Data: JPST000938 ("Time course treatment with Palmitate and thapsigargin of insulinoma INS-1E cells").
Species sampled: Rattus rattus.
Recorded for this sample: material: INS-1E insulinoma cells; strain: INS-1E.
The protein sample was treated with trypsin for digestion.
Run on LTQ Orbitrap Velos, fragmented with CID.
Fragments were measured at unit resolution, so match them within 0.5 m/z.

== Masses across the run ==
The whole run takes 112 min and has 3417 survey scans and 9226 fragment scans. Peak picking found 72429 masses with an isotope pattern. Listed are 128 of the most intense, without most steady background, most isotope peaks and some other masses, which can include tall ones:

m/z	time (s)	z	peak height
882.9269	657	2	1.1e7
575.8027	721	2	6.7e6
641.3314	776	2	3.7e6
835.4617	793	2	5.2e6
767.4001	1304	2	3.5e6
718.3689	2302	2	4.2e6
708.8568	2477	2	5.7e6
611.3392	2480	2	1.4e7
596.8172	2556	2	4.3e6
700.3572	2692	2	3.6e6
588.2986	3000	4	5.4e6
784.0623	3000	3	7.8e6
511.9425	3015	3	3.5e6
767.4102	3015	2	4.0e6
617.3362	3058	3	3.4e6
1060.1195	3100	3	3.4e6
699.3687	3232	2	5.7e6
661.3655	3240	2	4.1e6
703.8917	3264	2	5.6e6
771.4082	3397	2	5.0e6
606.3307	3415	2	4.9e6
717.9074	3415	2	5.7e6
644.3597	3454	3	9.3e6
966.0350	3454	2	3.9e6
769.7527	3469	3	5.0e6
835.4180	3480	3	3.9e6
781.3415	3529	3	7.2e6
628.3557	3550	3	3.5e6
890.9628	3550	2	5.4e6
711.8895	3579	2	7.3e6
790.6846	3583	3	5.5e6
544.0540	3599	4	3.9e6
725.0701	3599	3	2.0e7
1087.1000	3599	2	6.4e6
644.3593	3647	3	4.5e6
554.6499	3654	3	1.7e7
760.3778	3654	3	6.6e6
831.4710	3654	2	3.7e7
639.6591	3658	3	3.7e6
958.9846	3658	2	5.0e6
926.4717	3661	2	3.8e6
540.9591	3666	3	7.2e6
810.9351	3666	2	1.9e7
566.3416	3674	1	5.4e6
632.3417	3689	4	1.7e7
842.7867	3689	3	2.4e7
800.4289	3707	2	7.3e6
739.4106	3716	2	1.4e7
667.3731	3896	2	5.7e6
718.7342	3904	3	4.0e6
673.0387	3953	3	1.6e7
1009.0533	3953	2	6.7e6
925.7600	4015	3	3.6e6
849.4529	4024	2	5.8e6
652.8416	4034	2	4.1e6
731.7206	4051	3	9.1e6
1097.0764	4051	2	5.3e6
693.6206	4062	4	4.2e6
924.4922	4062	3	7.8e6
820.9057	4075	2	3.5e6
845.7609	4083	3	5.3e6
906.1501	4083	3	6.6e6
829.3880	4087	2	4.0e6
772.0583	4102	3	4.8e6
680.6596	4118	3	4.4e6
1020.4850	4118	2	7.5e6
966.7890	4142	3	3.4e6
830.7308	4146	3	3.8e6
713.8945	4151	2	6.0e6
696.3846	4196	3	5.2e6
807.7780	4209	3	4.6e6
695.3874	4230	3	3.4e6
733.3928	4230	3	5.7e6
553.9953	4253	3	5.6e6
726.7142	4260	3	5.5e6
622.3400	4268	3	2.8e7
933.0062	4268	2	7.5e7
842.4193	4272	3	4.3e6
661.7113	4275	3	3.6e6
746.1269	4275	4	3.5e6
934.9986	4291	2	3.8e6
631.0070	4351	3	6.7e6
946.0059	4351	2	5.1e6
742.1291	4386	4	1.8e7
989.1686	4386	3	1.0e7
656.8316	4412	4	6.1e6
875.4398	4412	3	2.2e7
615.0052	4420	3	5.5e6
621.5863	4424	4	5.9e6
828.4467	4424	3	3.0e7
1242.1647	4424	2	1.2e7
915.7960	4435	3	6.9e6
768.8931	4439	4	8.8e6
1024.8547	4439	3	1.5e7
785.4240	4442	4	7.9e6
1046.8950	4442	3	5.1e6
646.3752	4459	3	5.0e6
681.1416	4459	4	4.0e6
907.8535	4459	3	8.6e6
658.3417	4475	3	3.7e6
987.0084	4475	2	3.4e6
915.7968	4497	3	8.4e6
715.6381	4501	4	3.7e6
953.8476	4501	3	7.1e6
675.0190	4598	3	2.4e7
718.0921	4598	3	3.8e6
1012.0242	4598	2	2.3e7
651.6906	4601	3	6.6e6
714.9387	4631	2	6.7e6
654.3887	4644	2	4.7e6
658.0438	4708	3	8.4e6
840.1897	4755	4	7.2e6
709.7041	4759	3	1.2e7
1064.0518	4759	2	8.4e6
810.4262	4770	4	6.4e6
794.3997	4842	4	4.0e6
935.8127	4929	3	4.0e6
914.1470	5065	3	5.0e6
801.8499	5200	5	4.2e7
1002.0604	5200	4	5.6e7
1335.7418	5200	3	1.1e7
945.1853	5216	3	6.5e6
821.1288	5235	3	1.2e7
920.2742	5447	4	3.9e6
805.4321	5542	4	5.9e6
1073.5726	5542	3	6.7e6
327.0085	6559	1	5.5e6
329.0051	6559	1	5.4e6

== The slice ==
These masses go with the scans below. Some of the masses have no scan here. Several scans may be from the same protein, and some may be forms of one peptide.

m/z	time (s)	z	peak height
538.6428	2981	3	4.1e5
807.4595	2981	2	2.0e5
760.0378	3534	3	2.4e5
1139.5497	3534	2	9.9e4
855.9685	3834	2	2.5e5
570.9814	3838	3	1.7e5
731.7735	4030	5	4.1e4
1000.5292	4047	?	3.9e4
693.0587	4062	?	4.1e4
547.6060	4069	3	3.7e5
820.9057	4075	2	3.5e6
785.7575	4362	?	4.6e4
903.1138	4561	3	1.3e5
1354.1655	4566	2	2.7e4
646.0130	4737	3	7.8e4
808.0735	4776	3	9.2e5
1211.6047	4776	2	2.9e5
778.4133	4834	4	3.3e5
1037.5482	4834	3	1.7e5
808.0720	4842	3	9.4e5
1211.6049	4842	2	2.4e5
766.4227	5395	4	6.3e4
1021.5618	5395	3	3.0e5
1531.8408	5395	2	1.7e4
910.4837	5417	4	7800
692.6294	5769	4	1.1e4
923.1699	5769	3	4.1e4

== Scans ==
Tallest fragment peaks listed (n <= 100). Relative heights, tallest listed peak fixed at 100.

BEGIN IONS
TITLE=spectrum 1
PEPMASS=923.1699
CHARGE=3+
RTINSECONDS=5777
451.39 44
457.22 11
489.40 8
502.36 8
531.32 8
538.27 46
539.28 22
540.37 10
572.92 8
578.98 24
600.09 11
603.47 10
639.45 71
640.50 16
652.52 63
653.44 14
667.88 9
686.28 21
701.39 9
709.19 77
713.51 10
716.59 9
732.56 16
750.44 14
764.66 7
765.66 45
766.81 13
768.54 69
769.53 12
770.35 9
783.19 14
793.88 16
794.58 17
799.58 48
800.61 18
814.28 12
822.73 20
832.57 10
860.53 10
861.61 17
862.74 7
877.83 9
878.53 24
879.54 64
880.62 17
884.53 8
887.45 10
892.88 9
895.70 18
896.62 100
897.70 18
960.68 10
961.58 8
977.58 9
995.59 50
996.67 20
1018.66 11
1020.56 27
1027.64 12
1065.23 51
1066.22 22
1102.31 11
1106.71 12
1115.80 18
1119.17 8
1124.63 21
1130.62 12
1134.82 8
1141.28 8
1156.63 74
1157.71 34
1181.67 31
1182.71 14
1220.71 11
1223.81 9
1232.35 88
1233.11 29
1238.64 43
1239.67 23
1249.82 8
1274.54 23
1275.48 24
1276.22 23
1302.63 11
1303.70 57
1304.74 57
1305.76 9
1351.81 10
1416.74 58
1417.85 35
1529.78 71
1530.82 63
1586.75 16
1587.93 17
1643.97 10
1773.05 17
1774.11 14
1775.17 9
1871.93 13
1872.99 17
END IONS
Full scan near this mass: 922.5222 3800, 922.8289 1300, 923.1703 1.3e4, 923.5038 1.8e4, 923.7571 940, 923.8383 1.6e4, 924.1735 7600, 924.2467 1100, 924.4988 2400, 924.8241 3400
What each peak is: 896.62 = y5, 709.19 = b9++, 1156.63 = b7, 639.45 = y3, 1529.78 = b10, 768.54 = y4, 879.54 = y5-NH3, 1530.82 = b10 isotope, 652.52 = b8++, 1416.74 = b9, 1303.70 = b8, 1304.74 = b8 isotope, 1065.23 = b16++, 995.59 = y6, 799.58 = b4, 538.27 = y2, 765.66 = b10++, 451.39 = y1, 1238.64 = y9, 1417.85 = b9 isotope, 1157.71 = b7 isotope, 1181.67 = y8, 1239.67 = y9 isotope, 1124.63 = y7, 686.28 = b3, 996.67 = y6 isotope, 822.73 = b12++, 800.61 = b4 isotope, 1115.80 = b17++, 897.70 = y5 isotope, 1773.05 = b13, 880.62 = y5-NH3 isotope, 793.88 = b11++, 640.50 = y3 isotope, 750.44 = y4-H2O, 1774.11 = b13 isotope, 1182.71 = y8 isotope, 1027.64 = b6, 769.53 = y4 isotope, 1220.71 = y9-H2O, 887.45 = b13++, 1643.97 = b12, 1351.81 = y10, 977.58 = y6-H2O, 884.53 = a5
Best hit: (+304.21)-AYFILDEFLLGGEVQETSK(+304.21) - 0.99

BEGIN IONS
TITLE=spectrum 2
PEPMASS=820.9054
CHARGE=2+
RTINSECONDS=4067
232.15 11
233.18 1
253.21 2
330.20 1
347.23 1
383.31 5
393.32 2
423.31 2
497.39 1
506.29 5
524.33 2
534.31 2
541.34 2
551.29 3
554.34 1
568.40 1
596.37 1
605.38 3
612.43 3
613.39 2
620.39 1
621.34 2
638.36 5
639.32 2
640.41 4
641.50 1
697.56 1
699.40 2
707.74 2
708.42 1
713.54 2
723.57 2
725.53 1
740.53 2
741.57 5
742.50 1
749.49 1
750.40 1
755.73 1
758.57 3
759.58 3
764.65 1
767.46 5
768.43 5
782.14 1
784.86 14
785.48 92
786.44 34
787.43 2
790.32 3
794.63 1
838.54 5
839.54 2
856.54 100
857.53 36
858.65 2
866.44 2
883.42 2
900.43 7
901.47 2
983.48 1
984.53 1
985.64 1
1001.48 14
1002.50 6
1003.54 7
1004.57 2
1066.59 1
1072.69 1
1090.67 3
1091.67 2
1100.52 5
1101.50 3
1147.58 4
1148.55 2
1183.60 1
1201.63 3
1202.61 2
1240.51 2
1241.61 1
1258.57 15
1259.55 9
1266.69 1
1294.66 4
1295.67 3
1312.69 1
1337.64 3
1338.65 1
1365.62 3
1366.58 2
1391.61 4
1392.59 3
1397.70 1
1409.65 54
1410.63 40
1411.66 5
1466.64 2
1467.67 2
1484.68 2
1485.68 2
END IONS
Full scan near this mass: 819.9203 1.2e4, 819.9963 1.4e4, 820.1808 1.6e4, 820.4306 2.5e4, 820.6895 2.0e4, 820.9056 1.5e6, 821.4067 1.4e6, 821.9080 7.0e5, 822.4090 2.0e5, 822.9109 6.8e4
What each peak is: 856.54 = b8, 785.48 = y7, 1409.65 = b13, 1410.63 = b13 isotope, 857.53 = b8 isotope, 786.44 = y7 isotope, 1258.57 = y12, 1001.48 = y9, 232.15 = y2, 1259.55 = y12 isotope, 1003.54 = b9, 900.43 = y8, 1002.50 = y9 isotope, 383.31 = b3, 768.43 = y7-NH3, 1100.52 = y10, 638.36 = y6, 767.46 = y7-H2O, 741.57 = b7, 838.54 = b8-H2O, 640.41 = b6, 1294.66 = b12, 1391.61 = b13-H2O, 1147.58 = b11, 612.43 = a6, 1090.67 = b10, 1101.50 = y10 isotope, 551.29 = y5, 1201.63 = y11, 1295.67 = b12 isotope, 901.47 = y8 isotope, 1466.64 = b14, 423.31 = b4-NH3, 883.42 = y8-NH3, 1148.55 = b11 isotope, 1091.67 = b10 isotope, 639.32 = y6 isotope, 1202.61 = y11 isotope, 1467.67 = b14 isotope, 1004.57 = b9 isotope, 742.50 = b7 isotope, 641.50 = b6 isotope
Best hit: (+42.01)-ALRGTVTDFSGFDGR - 0.99

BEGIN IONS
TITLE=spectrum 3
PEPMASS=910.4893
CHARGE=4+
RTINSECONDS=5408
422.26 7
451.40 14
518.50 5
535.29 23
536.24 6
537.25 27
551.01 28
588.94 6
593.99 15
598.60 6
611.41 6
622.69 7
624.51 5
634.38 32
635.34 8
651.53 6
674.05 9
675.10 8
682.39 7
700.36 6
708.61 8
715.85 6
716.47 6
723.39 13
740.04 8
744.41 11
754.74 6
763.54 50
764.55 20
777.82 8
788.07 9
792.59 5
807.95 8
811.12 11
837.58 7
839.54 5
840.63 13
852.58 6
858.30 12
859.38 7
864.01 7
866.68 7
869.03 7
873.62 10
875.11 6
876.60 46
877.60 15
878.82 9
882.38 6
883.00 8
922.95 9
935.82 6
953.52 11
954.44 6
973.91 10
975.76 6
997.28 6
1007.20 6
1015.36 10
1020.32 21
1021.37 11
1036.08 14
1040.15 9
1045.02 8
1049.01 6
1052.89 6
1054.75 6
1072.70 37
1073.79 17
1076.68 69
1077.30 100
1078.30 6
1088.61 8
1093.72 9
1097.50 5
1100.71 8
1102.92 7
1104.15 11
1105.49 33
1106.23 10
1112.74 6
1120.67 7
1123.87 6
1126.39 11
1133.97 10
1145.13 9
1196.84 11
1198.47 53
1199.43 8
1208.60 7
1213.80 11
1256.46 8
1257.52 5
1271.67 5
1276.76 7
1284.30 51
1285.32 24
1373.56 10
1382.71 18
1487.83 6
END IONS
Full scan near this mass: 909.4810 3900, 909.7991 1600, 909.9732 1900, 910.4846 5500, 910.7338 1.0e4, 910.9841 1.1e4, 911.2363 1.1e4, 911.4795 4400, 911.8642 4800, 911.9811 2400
What each peak is: 1076.68 = b16++, 1198.47 = b19++, 1284.30 = b21++, 763.54 = y6, 876.60 = y7, 1072.70 = y9, 1105.49 = b17++, 634.38 = y5, 535.29 = y4, 1020.32 = b15++, 764.55 = y6 isotope, 1382.71 = b23++, 1073.79 = y9 isotope, 877.60 = y7 isotope, 744.41 = y14++, 1196.84 = y22++, 1373.56 = b23-H2O++ or y12, 873.62 = b5, 1133.97 = b18++, 1040.15 = y19++, 1100.71 = b7, 635.34 = y5 isotope, 422.26 = y3, 1487.83 = y14, 1112.74 = y10-NH3, 1054.75 = y9-H2O, 536.24 = y4 isotope, 518.50 = b2
Best hit: (+304.21)-NVQNINLFVVDEVHLIGGEN(+0.98)GPVLEVIC(+57.02)SR - 0.75 or another sequence or form - 0.25

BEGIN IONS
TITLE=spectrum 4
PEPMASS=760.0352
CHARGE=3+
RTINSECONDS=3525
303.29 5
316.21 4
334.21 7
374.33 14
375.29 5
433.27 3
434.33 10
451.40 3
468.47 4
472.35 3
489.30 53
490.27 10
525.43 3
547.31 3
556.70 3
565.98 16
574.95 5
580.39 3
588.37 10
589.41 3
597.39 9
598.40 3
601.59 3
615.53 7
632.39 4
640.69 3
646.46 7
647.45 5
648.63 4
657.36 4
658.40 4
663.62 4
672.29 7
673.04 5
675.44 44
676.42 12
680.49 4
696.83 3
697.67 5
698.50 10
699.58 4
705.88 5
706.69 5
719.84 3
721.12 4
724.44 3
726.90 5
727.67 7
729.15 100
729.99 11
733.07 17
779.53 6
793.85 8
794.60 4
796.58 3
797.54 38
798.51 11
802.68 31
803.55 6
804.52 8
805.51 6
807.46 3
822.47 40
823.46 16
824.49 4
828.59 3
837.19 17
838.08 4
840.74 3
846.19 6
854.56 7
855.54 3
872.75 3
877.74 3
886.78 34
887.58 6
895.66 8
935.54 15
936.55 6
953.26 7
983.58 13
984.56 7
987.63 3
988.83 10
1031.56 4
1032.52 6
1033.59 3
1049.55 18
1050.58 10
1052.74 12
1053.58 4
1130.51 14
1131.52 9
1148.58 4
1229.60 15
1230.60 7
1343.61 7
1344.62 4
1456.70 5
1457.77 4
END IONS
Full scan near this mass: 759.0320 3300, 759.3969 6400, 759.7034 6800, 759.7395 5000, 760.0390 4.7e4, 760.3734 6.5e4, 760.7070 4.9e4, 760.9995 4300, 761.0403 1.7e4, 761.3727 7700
What each peak is: 729.15 = b10++, 489.30 = y4, 675.44 = y6, 822.47 = y7, 797.54 = b4, 886.78 = b13-H2O++, 802.68 = b11++, 1049.55 = y9, 837.19 = b12-H2O++, 565.98 = y10-H2O++ or b7++, 823.46 = y7 isotope, 935.54 = y8, 1229.60 = b8, 374.33 = y3, 1130.51 = b7, 983.58 = b6, 1052.74 = b16++, 676.42 = y6 isotope, 798.51 = b4 isotope, 434.33 = b1, 588.37 = y5, 698.50 = b3, 490.27 = y4 isotope, 1050.58 = y9 isotope, 988.83 = b15++, 1131.52 = b7 isotope, 597.39 = b2, 895.66 = b13++, 1230.60 = b8 isotope, 854.56 = b5, 984.56 = b6 isotope, 779.53 = b4-H2O, 936.55 = y8 isotope, 303.29 = y2, 375.29 = y3 isotope, 574.95 = y10++, 468.47 = y8++, 699.58 = b3 isotope, 657.36 = y6-H2O, 1148.58 = y10, 525.43 = y9++, 855.54 = b5 isotope, 589.41 = y5 isotope, 598.40 = b2 isotope
Best hit: (+304.21)-EYTVGEM(+15.99)VNLM(+15.99)SVDAQR - 0.99

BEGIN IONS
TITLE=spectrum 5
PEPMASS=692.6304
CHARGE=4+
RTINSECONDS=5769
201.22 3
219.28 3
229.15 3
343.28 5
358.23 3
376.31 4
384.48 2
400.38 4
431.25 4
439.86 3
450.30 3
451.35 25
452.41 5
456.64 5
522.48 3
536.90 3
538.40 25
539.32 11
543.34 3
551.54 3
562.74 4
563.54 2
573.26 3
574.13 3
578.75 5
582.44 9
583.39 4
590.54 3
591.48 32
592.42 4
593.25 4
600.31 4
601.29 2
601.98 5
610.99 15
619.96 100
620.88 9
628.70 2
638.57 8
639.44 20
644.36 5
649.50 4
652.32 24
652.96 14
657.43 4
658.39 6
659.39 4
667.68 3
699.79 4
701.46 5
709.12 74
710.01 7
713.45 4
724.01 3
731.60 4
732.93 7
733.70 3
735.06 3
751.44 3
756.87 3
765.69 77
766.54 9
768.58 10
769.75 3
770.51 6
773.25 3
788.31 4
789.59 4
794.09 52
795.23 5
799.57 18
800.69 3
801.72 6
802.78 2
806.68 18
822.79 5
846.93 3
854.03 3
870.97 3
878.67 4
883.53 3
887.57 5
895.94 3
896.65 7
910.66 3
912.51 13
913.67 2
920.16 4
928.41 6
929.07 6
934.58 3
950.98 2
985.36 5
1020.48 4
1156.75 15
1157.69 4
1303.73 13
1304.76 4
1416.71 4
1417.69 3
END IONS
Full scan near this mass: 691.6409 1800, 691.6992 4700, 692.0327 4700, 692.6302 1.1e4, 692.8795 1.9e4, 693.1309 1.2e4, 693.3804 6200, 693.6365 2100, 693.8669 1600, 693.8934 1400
The same neutral mass as scan 1, at another charge and at about the same time. Shared peaks include scan 1's b9++, b10++, b11++, y1, y2, y3, y4 and y5.
What each peak is: 619.96 = y9++, 765.69 = b10++, 709.12 = b9++, 794.09 = b11++, 591.48 = y8++, 451.35 = y1, 538.40 = y2, 652.32 = b8++, 639.44 = y3, 799.57 = b4, 806.68 = y12++, 610.99 = y9-H2O++, 1156.75 = b7, 1303.73 = b8, 912.51 = b5, 768.58 = y4, 896.65 = y5, 732.93 = y11++, 658.39 = a3, 452.41 = y1 isotope, 1157.69 = b7 isotope, 1304.76 = b8 isotope, 376.31 = b1, 800.69 = b4 isotope, 769.75 = y4 isotope, 751.44 = y4-NH3, 870.97 = y13++, 913.67 = b5 isotope
Best hit: (+304.21)-AYFILDEFLLGGEVQETSK(+304.21) - 0.99

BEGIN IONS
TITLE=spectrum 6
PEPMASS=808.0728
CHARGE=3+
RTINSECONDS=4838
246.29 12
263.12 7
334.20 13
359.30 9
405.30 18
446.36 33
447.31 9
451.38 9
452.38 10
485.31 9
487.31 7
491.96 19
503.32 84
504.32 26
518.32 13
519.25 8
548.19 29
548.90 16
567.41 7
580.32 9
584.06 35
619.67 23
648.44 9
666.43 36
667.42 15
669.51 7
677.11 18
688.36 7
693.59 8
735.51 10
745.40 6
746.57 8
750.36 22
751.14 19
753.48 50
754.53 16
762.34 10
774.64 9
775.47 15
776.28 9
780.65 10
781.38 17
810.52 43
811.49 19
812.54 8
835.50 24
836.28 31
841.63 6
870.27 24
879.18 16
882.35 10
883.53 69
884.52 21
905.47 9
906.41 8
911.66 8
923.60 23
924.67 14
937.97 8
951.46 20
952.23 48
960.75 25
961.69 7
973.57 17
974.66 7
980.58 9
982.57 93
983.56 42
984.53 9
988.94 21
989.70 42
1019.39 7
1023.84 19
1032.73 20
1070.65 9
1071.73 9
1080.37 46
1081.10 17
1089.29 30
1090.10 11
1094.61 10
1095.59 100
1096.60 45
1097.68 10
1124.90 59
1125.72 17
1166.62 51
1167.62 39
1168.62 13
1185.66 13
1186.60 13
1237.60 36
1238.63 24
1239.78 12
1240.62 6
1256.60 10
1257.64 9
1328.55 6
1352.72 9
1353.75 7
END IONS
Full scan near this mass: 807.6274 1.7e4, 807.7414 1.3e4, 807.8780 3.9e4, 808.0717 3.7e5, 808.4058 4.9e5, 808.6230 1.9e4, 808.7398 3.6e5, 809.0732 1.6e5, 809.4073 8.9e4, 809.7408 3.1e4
What each peak is: 1095.59 = b7, 982.57 = b6, 503.32 = y5, 883.53 = b5, 1124.90 = b19++, 1166.62 = b8, 753.48 = y7, 1080.37 = b18-H2O++, 1096.60 = b7 isotope, 810.52 = y8, 983.56 = b6 isotope, 1167.62 = b8 isotope, 666.43 = y6, 1237.60 = b9, 446.36 = y4, 1089.29 = b18++, 504.32 = y5 isotope, 960.75 = b15++, 835.50 = b13++, 1238.63 = b9 isotope, 923.60 = y9, 750.36 = b11++, 988.94 = b16++, 884.52 = b5 isotope, 1032.73 = b17++, 811.49 = y8 isotope, 677.11 = b10++, 879.18 = b14++, 754.53 = y7 isotope, 667.42 = y6 isotope, 924.67 = y9 isotope, 1185.66 = y11, 246.29 = y2, 452.38 = b1, 1256.60 = y12, 1257.64 = y12 isotope, 447.31 = y4 isotope, 485.31 = y5-H2O, 359.30 = y3, 1352.72 = b10, 1070.65 = y10, 648.44 = y6-H2O, 567.41 = b2, 1353.75 = b10 isotope
Best hit: (+304.21)-FDC(+57.02)GVVIAADM(+15.99)LGSYGSLAR - 0.99

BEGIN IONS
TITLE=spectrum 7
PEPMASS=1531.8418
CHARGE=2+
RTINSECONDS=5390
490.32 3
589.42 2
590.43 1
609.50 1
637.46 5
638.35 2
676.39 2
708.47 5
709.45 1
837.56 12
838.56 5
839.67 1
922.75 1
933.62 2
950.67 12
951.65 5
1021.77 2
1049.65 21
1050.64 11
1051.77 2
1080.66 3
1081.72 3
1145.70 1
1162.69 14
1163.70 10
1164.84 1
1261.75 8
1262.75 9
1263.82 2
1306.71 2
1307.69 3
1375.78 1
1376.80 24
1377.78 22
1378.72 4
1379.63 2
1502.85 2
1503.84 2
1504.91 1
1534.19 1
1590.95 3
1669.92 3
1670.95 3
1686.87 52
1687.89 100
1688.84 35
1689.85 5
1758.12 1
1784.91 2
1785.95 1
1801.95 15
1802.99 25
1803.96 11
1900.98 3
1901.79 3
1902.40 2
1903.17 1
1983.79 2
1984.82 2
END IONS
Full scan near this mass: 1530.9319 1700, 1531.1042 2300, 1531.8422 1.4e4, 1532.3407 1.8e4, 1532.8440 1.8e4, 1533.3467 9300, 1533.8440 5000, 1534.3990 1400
What each peak is: 1686.87 = y15, 1376.80 = b10, 1377.78 = b10 isotope, 1049.65 = b7, 1801.95 = y16, 1162.69 = b8, 837.56 = b5, 950.67 = b6, 1050.64 = b7 isotope, 1163.70 = b8 isotope, 1261.75 = b9, 708.47 = b4, 838.56 = b5 isotope, 951.65 = b6 isotope, 637.46 = b3, 1080.66 = y9, 1901.79 = y17 isotope, 1669.92 = y15-NH3, 1900.98 = y17, 1670.95 = y15-NH3 isotope, 490.32 = b2, 676.39 = y6, 1784.91 = y16-NH3, 1503.84 = y13 isotope, 1502.85 = y13, 1306.71 = y11, 638.35 = b3 isotope, 589.42 = y5, 1785.95 = y16-NH3 isotope, 1145.70 = b8-NH3, 709.45 = b4 isotope
Best hit: (+304.21)-ANFAELVLVDPSPVLIYQISPSETR - 0.99

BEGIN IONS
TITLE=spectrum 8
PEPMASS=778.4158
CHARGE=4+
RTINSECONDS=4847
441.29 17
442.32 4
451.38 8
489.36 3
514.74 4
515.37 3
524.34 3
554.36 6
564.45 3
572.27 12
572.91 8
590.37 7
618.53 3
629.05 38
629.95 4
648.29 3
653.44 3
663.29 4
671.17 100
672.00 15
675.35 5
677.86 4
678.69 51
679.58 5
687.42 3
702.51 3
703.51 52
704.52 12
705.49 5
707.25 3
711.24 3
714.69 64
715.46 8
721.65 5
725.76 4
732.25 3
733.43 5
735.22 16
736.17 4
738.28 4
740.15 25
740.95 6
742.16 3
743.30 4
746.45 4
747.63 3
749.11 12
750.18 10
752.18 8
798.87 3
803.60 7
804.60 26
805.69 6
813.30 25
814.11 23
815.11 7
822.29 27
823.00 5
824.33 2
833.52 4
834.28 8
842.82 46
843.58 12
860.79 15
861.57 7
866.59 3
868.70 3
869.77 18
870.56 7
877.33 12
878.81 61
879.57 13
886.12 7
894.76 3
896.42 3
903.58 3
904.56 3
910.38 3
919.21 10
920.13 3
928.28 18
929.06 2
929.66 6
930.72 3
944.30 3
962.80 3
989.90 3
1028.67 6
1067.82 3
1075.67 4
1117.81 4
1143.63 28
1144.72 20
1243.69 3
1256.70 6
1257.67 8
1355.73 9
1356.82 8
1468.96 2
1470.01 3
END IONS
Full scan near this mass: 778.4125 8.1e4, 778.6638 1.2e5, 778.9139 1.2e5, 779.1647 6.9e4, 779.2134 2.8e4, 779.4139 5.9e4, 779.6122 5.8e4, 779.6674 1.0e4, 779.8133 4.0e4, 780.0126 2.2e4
What each peak is: 671.17 = y11++, 714.69 = y12++, 878.81 = y15++, 703.51 = b4, 678.69 = b10++, 842.82 = b13++, 629.05 = b9++, 1143.63 = b8, 822.29 = y14++, 804.60 = y6, 1144.72 = b8 isotope, 869.77 = y15-H2O++, 928.28 = y16++, 735.22 = b11++, 572.27 = b3-H2O or b8++, 877.33 = b14-H2O++, 704.52 = b4 isotope, 749.11 = y13-H2O++, 919.21 = y16-H2O++, 1355.73 = b10, 1356.82 = b10 isotope, 590.37 = b3, 929.66 = b6, 1256.70 = b9, 805.69 = y6 isotope, 1028.67 = b7, 675.35 = y5, 903.58 = y7, 930.72 = b6 isotope, 1243.69 = y10
Best hit: (+304.21)-GLDIPEVDLVIQSSPPQDVESYIHR - 0.99

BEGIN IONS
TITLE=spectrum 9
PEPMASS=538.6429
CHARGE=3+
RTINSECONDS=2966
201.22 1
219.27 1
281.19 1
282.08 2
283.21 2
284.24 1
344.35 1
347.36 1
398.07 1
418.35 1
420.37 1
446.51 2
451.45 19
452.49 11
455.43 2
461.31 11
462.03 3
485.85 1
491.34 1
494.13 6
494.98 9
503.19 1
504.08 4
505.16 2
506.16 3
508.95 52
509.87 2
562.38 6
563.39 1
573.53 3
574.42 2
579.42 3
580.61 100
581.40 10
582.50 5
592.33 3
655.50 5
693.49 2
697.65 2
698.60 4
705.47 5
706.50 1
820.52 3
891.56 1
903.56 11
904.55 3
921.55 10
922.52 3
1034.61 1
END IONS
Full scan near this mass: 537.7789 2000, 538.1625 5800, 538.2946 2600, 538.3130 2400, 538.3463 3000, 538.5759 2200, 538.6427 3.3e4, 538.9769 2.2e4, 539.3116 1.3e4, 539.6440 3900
What each peak is: 580.61 = y2, 508.95 = b7-H2O++, 451.45 = y1, 461.31 = b6++, 903.56 = b6-H2O, 921.55 = b6, 705.47 = b4, 820.52 = b5, 922.52 = b6 isotope, 573.53 = b8-H2O++, 904.55 = b6-H2O isotope, 592.33 = b3, 446.51 = y5-H2O++, 693.49 = y3, 1034.61 = b7, 706.50 = b4 isotope
Best hit: (+304.21)-ADTIDTIEK(+304.21) - 0.99

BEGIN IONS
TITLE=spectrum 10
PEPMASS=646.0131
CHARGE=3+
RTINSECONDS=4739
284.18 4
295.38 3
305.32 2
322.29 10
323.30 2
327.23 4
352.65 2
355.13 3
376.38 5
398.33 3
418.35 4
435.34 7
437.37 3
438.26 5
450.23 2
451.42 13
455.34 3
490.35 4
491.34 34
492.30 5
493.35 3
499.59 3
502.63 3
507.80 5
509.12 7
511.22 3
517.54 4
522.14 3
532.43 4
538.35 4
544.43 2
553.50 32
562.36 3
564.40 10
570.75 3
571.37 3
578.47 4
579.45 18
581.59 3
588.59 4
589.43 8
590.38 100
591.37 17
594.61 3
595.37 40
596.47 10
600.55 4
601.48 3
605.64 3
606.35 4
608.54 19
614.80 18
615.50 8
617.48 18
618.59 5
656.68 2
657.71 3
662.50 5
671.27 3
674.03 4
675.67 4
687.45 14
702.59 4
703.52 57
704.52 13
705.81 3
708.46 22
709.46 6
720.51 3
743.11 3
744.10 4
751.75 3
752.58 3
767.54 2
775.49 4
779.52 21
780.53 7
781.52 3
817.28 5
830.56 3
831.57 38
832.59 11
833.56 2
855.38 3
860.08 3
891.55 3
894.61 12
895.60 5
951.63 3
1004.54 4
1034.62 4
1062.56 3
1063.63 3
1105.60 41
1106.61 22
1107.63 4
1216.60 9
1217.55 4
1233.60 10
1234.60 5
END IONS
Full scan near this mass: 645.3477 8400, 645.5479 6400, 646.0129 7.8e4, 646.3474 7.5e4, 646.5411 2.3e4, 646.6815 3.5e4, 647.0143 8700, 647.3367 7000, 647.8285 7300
What each peak is: 590.38 = b3, 703.52 = b4, 1105.60 = y10, 595.37 = y4, 831.57 = b5, 491.34 = b2, 553.50 = y10++, 708.46 = y5, 1106.61 = y10 isotope, 779.52 = y6, 608.54 = y11-H2O++, 617.48 = y11++, 579.45 = b9++, 614.80 = b10++, 591.37 = b3 isotope, 704.52 = b4 isotope, 894.61 = y7, 832.59 = b5 isotope, 1233.60 = y11, 596.47 = y4 isotope, 322.29 = y2, 435.34 = y3, 780.53 = y6 isotope, 709.46 = y5 isotope, 1234.60 = y11 isotope, 895.60 = y7 isotope, 376.38 = b1, 492.30 = b2 isotope, 418.35 = y3-NH3, 1034.62 = y9, 951.63 = y8
Best hit: (+304.21)-ADVIQAT(-18.01)GDAIC(+57.02)IFR - 0.90

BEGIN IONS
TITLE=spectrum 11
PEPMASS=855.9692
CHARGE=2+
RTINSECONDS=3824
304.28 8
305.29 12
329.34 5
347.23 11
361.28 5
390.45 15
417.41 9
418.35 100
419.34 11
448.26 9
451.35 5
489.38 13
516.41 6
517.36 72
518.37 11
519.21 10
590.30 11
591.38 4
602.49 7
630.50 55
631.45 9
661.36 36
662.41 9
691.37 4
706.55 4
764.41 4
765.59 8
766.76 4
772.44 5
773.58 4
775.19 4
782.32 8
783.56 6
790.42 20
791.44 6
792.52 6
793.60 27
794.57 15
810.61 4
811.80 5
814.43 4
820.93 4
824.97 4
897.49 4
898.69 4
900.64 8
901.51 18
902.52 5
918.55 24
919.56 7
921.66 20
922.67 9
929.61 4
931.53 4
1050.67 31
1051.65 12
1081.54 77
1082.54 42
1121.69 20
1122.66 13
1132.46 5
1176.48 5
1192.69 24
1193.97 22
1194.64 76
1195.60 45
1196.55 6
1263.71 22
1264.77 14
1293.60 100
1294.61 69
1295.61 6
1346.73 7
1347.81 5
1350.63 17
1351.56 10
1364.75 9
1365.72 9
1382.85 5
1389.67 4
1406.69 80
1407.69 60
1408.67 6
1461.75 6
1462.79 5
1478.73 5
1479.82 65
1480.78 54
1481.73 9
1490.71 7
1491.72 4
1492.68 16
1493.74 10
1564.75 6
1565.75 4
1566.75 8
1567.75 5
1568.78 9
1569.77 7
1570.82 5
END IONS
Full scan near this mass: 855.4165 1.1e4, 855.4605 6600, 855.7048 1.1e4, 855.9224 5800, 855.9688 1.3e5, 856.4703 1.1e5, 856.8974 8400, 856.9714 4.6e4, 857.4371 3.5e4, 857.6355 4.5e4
What each peak is: 1293.60 = y12, 418.35 = b1, 1081.54 = y10, 1194.64 = y11, 517.36 = b2, 1294.61 = y12 isotope, 1479.82 = b11, 630.50 = b3, 1480.78 = b11 isotope, 1195.60 = y11 isotope, 1082.54 = y10 isotope, 661.36 = y7, 1050.67 = b6, 793.60 = b4, 1192.69 = b8, 918.55 = y9, 1263.71 = b9, 921.66 = b5, 1121.69 = b7, 790.42 = y8, 901.51 = y9-NH3, 390.45 = a1, 794.57 = b4 isotope, 1264.77 = b9 isotope, 489.38 = a2, 1122.66 = b7 isotope, 1051.65 = b6 isotope, 347.23 = y3, 590.30 = y6, 419.34 = b1 isotope, 518.37 = b2 isotope, 631.45 = b3 isotope, 1364.75 = b10, 448.26 = y4, 662.41 = y7 isotope, 1365.72 = b10 isotope, 922.67 = b5 isotope, 765.59 = a4, 1346.73 = b10-H2O, 919.56 = y9 isotope, 602.49 = a3, 791.44 = y8 isotope, 1461.75 = b11-H2O, 772.44 = y8-H2O, 902.52 = y9-NH3 isotope, 591.38 = y6 isotope
Best hit: (+304.21)-LVLYQEAAATN(+0.98)GR - 0.98

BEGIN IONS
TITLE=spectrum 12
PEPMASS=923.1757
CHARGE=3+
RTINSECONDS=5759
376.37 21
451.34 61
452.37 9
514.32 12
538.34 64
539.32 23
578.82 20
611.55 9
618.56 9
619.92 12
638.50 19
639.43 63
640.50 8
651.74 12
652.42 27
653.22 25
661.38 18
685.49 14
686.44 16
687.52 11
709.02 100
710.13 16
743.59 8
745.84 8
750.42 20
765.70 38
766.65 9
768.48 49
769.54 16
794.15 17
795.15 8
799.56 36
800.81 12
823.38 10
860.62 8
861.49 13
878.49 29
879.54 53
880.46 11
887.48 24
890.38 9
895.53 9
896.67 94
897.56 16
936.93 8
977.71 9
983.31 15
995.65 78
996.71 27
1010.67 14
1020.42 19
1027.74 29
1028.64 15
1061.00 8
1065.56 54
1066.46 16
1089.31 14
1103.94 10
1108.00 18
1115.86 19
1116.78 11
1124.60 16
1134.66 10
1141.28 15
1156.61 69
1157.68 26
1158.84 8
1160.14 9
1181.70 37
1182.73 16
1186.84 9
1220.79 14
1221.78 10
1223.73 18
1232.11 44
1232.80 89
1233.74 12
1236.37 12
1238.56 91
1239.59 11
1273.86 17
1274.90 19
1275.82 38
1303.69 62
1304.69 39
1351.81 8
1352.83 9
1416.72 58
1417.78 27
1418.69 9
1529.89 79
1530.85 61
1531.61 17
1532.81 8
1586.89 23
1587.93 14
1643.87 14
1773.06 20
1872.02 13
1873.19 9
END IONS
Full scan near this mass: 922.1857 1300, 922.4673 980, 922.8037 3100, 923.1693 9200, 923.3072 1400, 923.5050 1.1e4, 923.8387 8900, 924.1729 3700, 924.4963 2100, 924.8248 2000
Same neutral mass as scan 5, in a different charge state and at about the same time. Shared peaks include scan 5's b10++, b11++, y1, y2, y3, y4, y5 and y9++.
What each peak is: 709.02 = b9++, 896.67 = y5, 1238.56 = y9, 1529.89 = b10, 995.65 = y6, 1156.61 = b7, 538.34 = y2, 639.43 = y3, 1303.69 = b8, 451.34 = y1, 1530.85 = b10 isotope, 1416.72 = b9, 879.54 = y5-NH3, 768.48 = y4, 1304.69 = b8 isotope, 765.70 = b10++, 1181.70 = y8, 799.56 = b4, 1027.74 = b6, 996.71 = y6 isotope, 1417.78 = b9 isotope, 1157.68 = b7 isotope, 1586.89 = b11, 376.37 = b1, 1773.06 = b13, 750.42 = y4-H2O, 1115.86 = b17++, 794.15 = b11++, 686.44 = b3, 897.56 = y5 isotope, 769.54 = y4 isotope, 1182.73 = y8 isotope, 1124.60 = y7, 1028.64 = b6 isotope, 1643.87 = b12, 1587.93 = b11 isotope, 1872.02 = b14, 619.92 = y9++, 880.46 = y5-NH3 isotope, 1239.59 = y9 isotope, 452.37 = y1 isotope, 1873.19 = b14 isotope, 1351.81 = y10, 640.50 = y3 isotope, 936.93 = b14++
Best hit: (+304.21)-AYFILDEFLLGGEVQETSK(+304.21) - 0.90

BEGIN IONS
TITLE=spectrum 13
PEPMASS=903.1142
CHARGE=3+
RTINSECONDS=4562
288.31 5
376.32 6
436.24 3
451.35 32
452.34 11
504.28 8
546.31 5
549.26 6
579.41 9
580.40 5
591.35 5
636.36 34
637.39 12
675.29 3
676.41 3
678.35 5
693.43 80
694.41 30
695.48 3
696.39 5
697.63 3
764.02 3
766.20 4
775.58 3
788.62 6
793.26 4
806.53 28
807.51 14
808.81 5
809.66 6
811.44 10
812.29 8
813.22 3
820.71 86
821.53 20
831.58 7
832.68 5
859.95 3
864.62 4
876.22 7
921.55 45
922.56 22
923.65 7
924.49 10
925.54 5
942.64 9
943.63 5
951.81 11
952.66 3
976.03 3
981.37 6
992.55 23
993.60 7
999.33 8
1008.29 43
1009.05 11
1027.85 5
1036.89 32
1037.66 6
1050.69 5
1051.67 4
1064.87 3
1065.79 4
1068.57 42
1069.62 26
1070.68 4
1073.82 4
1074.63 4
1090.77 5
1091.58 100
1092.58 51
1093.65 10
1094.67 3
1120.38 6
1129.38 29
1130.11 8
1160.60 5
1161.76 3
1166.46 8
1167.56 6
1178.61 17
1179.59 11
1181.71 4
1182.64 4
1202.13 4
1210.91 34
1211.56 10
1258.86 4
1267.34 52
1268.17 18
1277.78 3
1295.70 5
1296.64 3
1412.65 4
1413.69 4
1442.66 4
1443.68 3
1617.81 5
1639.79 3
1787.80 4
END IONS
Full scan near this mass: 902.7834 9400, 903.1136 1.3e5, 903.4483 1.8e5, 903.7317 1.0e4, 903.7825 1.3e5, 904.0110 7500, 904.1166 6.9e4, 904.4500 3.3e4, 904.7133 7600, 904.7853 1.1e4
What each peak is: 1091.58 = b8, 820.71 = b13++, 693.43 = y6, 1267.34 = b21++, 1092.58 = b8 isotope, 921.55 = y8 or b6, 1008.29 = b16++, 1068.57 = y9, 1210.91 = b20++, 636.36 = y5, 451.35 = y3, 1036.89 = b17++, 694.41 = y6 isotope, 1129.38 = b19++, 806.53 = y7 or b5, 1069.62 = y9 isotope, 992.55 = b7, 1178.61 = b9, 637.39 = y5 isotope, 951.81 = y17++ or b15++, 452.34 = y3 isotope, 1179.59 = b9 isotope, 811.44 = b13-H2O++, 942.64 = b15-H2O++ or y17-H2O++, 579.41 = y4, 1166.46 = y21++, 504.28 = b2, 993.60 = b7 isotope, 376.32 = b1, 591.35 = b3, 1295.70 = y11, 1160.60 = b9-H2O, 288.31 = y2, 678.35 = b4, 1412.65 = b11, 1413.69 = b11 isotope, 1442.66 = y12, 1074.63 = b8-NH3, 1181.71 = y10, 764.02 = b12++, 676.41 = y6-NH3, 1161.76 = b9-H2O isotope, 1296.64 = y11 isotope, 1639.79 = b13, 1443.68 = y12 isotope
Best hit: (+304.21)-AQSSQDAVSSM(+15.99)NLFDLGGQYLR - 0.99

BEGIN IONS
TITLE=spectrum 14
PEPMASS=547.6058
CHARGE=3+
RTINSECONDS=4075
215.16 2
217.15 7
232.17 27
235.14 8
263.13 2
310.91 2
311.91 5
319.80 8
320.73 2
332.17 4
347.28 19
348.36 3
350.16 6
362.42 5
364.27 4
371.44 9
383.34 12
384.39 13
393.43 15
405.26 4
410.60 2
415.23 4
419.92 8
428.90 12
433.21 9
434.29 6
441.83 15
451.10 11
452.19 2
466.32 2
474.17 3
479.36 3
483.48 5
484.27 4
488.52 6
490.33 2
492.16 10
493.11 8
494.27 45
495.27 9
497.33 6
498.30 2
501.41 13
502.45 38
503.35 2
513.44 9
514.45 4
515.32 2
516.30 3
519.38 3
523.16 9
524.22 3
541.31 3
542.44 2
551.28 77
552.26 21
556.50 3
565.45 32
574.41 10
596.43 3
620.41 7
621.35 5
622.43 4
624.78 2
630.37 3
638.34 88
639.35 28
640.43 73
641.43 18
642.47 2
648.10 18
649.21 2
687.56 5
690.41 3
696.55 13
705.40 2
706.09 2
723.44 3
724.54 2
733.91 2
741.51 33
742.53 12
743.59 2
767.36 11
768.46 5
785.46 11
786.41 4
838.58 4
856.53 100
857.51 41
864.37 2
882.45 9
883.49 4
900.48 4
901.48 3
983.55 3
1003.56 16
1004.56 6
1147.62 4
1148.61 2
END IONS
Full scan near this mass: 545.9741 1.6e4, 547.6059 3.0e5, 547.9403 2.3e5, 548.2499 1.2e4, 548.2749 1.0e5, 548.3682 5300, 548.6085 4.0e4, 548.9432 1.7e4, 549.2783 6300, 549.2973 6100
Same neutral mass as scan 2, at another charge and at about the same time. The peaks in common include scan 2's b8, b9, b11, y2, y5, y6, y7 and y8.
What each peak is: 856.53 = b8, 638.34 = y6, 551.28 = y5, 640.43 = b6, 494.27 = y4, 857.51 = b8 isotope, 502.45 = b9++, 741.51 = b7, 565.45 = b11-H2O++, 639.35 = y6 isotope, 232.17 = y2, 552.26 = y5 isotope, 347.28 = y3, 641.43 = b6 isotope, 648.10 = b12++, 1003.56 = b9, 441.83 = y8-H2O++, 393.43 = y7++, 696.55 = b13-H2O++, 501.41 = y9++, 384.39 = y7-H2O++, 742.53 = b7 isotope, 383.34 = b3, 428.90 = b8++, 785.46 = y7, 767.36 = y7-H2O, 451.10 = y8++, 574.41 = b11++, 495.27 = y4 isotope, 371.44 = b7++, 882.45 = y8-H2O, 319.80 = y6++, 620.41 = y6-H2O, 1004.56 = b9 isotope, 768.46 = y7-H2O isotope, 1147.62 = b11, 900.48 = y8, 786.41 = y7 isotope, 883.49 = y8-H2O isotope, 723.44 = b7-H2O, 541.31 = b5, 901.48 = y8 isotope, 733.91 = b14++, 705.40 = b13++, 724.54 = b7-H2O isotope, 1148.61 = b11 isotope
Best hit: (+42.01)-ALRGTVTDFSGFDGR - 0.99

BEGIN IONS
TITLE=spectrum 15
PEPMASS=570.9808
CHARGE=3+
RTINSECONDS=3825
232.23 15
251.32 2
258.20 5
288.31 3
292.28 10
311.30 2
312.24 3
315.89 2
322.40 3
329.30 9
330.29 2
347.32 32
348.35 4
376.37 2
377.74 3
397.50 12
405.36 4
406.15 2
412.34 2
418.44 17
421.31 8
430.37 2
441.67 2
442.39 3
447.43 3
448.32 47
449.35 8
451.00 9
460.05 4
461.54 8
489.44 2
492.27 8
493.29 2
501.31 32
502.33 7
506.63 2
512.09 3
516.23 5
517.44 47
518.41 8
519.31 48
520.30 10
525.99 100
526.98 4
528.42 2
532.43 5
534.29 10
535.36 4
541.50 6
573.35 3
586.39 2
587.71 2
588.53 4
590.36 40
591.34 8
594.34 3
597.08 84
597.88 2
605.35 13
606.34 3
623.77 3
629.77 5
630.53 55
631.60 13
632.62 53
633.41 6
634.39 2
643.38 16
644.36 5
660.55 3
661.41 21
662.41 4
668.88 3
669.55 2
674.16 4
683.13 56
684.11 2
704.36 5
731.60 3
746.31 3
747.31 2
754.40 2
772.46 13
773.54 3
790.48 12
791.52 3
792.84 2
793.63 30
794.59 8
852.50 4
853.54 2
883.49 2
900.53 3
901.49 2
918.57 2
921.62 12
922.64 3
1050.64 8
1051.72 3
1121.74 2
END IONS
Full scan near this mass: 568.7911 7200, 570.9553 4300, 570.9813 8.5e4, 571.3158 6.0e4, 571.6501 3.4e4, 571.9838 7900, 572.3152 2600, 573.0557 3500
Same neutral mass as scan 11, at another charge and at about the same time. The peaks in common include scan 11's b6, b7, y3, y4, y6, y7, y8 and y9.
What each peak is: 525.99 = b6++, 597.08 = b8++, 683.13 = b10++, 630.53 = b3, 632.62 = b9++, 519.31 = y5, 448.32 = y4, 517.44 = b2, 590.36 = y6, 347.32 = y3, 501.31 = y5-H2O, 793.63 = b4, 661.41 = y7, 418.44 = b1, 643.38 = y7-H2O, 232.23 = y2, 772.46 = y8-H2O, 631.60 = b3 isotope, 921.62 = b5, 790.48 = y8, 397.50 = b4++, 520.30 = y5 isotope, 451.00 = y9-H2O++, 329.30 = y3-H2O, 461.54 = b5++, 794.59 = b4 isotope, 591.34 = y6 isotope, 449.35 = y4 isotope, 518.41 = b2 isotope, 1050.64 = b6, 541.50 = y10++, 662.41 = y7 isotope, 773.54 = y8-H2O isotope, 791.52 = y8 isotope, 1051.72 = b6 isotope, 922.64 = b5 isotope, 1121.74 = b7, 918.57 = y9
Best hit: (+304.21)-LVLYQEAAATN(+0.98)GR - 0.98

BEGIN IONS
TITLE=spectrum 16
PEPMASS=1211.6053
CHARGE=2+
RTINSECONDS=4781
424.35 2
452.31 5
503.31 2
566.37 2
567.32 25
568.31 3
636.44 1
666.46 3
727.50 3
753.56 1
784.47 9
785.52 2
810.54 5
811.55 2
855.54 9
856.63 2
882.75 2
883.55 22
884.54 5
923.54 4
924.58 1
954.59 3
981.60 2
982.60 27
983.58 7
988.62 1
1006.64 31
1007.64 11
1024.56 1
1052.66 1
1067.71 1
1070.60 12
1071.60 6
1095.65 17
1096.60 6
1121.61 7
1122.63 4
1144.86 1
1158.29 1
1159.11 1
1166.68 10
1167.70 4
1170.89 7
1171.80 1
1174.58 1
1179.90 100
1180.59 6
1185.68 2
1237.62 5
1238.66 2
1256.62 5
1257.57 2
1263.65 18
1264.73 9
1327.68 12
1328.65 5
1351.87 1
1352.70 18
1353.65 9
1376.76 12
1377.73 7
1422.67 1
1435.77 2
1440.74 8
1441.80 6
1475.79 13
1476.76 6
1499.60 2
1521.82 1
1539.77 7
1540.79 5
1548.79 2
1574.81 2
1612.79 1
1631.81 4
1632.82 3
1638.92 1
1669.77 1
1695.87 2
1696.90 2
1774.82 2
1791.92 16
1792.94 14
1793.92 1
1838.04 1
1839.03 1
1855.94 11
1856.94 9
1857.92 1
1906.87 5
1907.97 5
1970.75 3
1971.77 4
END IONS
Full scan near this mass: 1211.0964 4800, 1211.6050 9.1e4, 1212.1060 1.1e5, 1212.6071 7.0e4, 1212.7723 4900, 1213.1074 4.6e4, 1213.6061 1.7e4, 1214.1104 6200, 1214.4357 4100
Same neutral mass as scan 6, at another charge. The peaks in common include scan 6's b10, y5, y6, y8, y9, y10, y11 and y12.
What each peak is: 982.60 = b6, 567.32 = b2, 883.55 = b5, 1352.70 = b10, 1095.65 = b7, 1070.60 = y10, 1327.68 = y13, 1855.94 = y18, 1166.68 = b8, 1856.94 = y18 isotope, 1353.65 = b10 isotope, 784.47 = b4, 855.54 = a5, 1440.74 = y14, 983.58 = b6 isotope, 1539.77 = y15, 1441.80 = y14 isotope, 1096.60 = b7 isotope, 1071.60 = y10 isotope, 452.31 = b1, 810.54 = y8, 1540.79 = y15 isotope, 1256.62 = y12, 1328.65 = y13 isotope, 884.54 = b5 isotope, 1237.62 = b9, 923.54 = y9, 568.31 = b2 isotope, 954.59 = a6, 666.46 = y6, 727.50 = b3, 1185.68 = y11, 785.52 = b4 isotope, 1696.90 = y17 isotope, 424.35 = a1, 1695.87 = y17, 503.31 = y5, 1257.57 = y12 isotope, 811.55 = y8 isotope, 924.58 = y9 isotope
Best hit: (+304.21)-FDC(+57.02)GVVIAADM(+15.99)LGSYGSLAR - 0.99

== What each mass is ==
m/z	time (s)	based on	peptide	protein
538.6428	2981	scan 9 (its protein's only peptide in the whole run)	(+304.21)-ADTIDTIEK(+304.21)	Usp15 (rests on one peptide)
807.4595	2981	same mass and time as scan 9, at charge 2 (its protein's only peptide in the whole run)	(+304.21)-ADTIDTIEK(+304.21)	Usp15 (rests on one peptide)
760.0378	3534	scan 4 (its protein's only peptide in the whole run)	(+304.21)-EYTVGEM(+15.99)VNLM(+15.99)SVDAQR	Abcc3 (rests on one peptide)
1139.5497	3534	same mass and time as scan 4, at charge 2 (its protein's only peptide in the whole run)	(+304.21)-EYTVGEM(+15.99)VNLM(+15.99)SVDAQR	Abcc3 (rests on one peptide)
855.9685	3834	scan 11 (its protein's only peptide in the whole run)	(+304.21)-LVLYQEAAATN(+0.98)GR	Ndc1 (rests on one peptide)
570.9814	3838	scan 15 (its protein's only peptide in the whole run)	(+304.21)-LVLYQEAAATN(+0.98)GR	Ndc1 (rests on one peptide)
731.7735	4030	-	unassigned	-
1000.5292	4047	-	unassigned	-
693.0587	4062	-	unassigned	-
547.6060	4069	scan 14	(+42.01)-ALRGTVTDFSGFDGR	Anxa5
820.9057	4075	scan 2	(+42.01)-ALRGTVTDFSGFDGR	Anxa5
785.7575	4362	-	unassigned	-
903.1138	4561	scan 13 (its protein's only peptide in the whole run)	(+304.21)-AQSSQDAVSSM(+15.99)NLFDLGGQYLR	Puf60 (rests on one peptide)
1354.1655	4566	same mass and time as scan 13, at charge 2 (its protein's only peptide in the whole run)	(+304.21)-AQSSQDAVSSM(+15.99)NLFDLGGQYLR	Puf60 (rests on one peptide)
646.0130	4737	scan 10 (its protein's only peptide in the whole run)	(+304.21)-ADVIQAT(-18.01)GDAIC(+57.02)IFR	Ssrp1 (rests on one peptide)
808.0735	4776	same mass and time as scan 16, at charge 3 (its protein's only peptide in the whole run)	(+304.21)-FDC(+57.02)GVVIAADM(+15.99)LGSYGSLAR	Psmb4 (rests on one peptide)
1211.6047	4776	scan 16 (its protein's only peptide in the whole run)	(+304.21)-FDC(+57.02)GVVIAADM(+15.99)LGSYGSLAR	Psmb4 (rests on one peptide)
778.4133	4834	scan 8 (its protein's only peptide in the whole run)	(+304.21)-GLDIPEVDLVIQSSPPQDVESYIHR	Ddx50 (rests on one peptide)
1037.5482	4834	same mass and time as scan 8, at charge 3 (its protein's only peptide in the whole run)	(+304.21)-GLDIPEVDLVIQSSPPQDVESYIHR	Ddx50 (rests on one peptide)
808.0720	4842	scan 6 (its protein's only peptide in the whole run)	(+304.21)-FDC(+57.02)GVVIAADM(+15.99)LGSYGSLAR	Psmb4 (rests on one peptide)
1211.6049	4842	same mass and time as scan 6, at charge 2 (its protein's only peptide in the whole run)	(+304.21)-FDC(+57.02)GVVIAADM(+15.99)LGSYGSLAR	Psmb4 (rests on one peptide)
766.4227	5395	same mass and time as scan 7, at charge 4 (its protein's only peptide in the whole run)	(+304.21)-ANFAELVLVDPSPVLIYQISPSETR	Sqle (rests on one peptide)
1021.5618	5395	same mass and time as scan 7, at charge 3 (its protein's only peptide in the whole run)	(+304.21)-ANFAELVLVDPSPVLIYQISPSETR	Sqle (rests on one peptide)
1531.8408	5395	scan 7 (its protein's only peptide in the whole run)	(+304.21)-ANFAELVLVDPSPVLIYQISPSETR	Sqle (rests on one peptide)
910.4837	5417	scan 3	(+304.21)-NVQNINLFVVDEVHLIGGEN(+0.98)GPVLEVIC(+57.02)SR (uncertain)	Snrnp200, if the peptide is right
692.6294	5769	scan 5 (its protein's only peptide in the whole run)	(+304.21)-AYFILDEFLLGGEVQETSK(+304.21)	Ap1s2 (rests on one peptide)
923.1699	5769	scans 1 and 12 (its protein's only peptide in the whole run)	(+304.21)-AYFILDEFLLGGEVQETSK(+304.21)	Ap1s2 (rests on one peptide)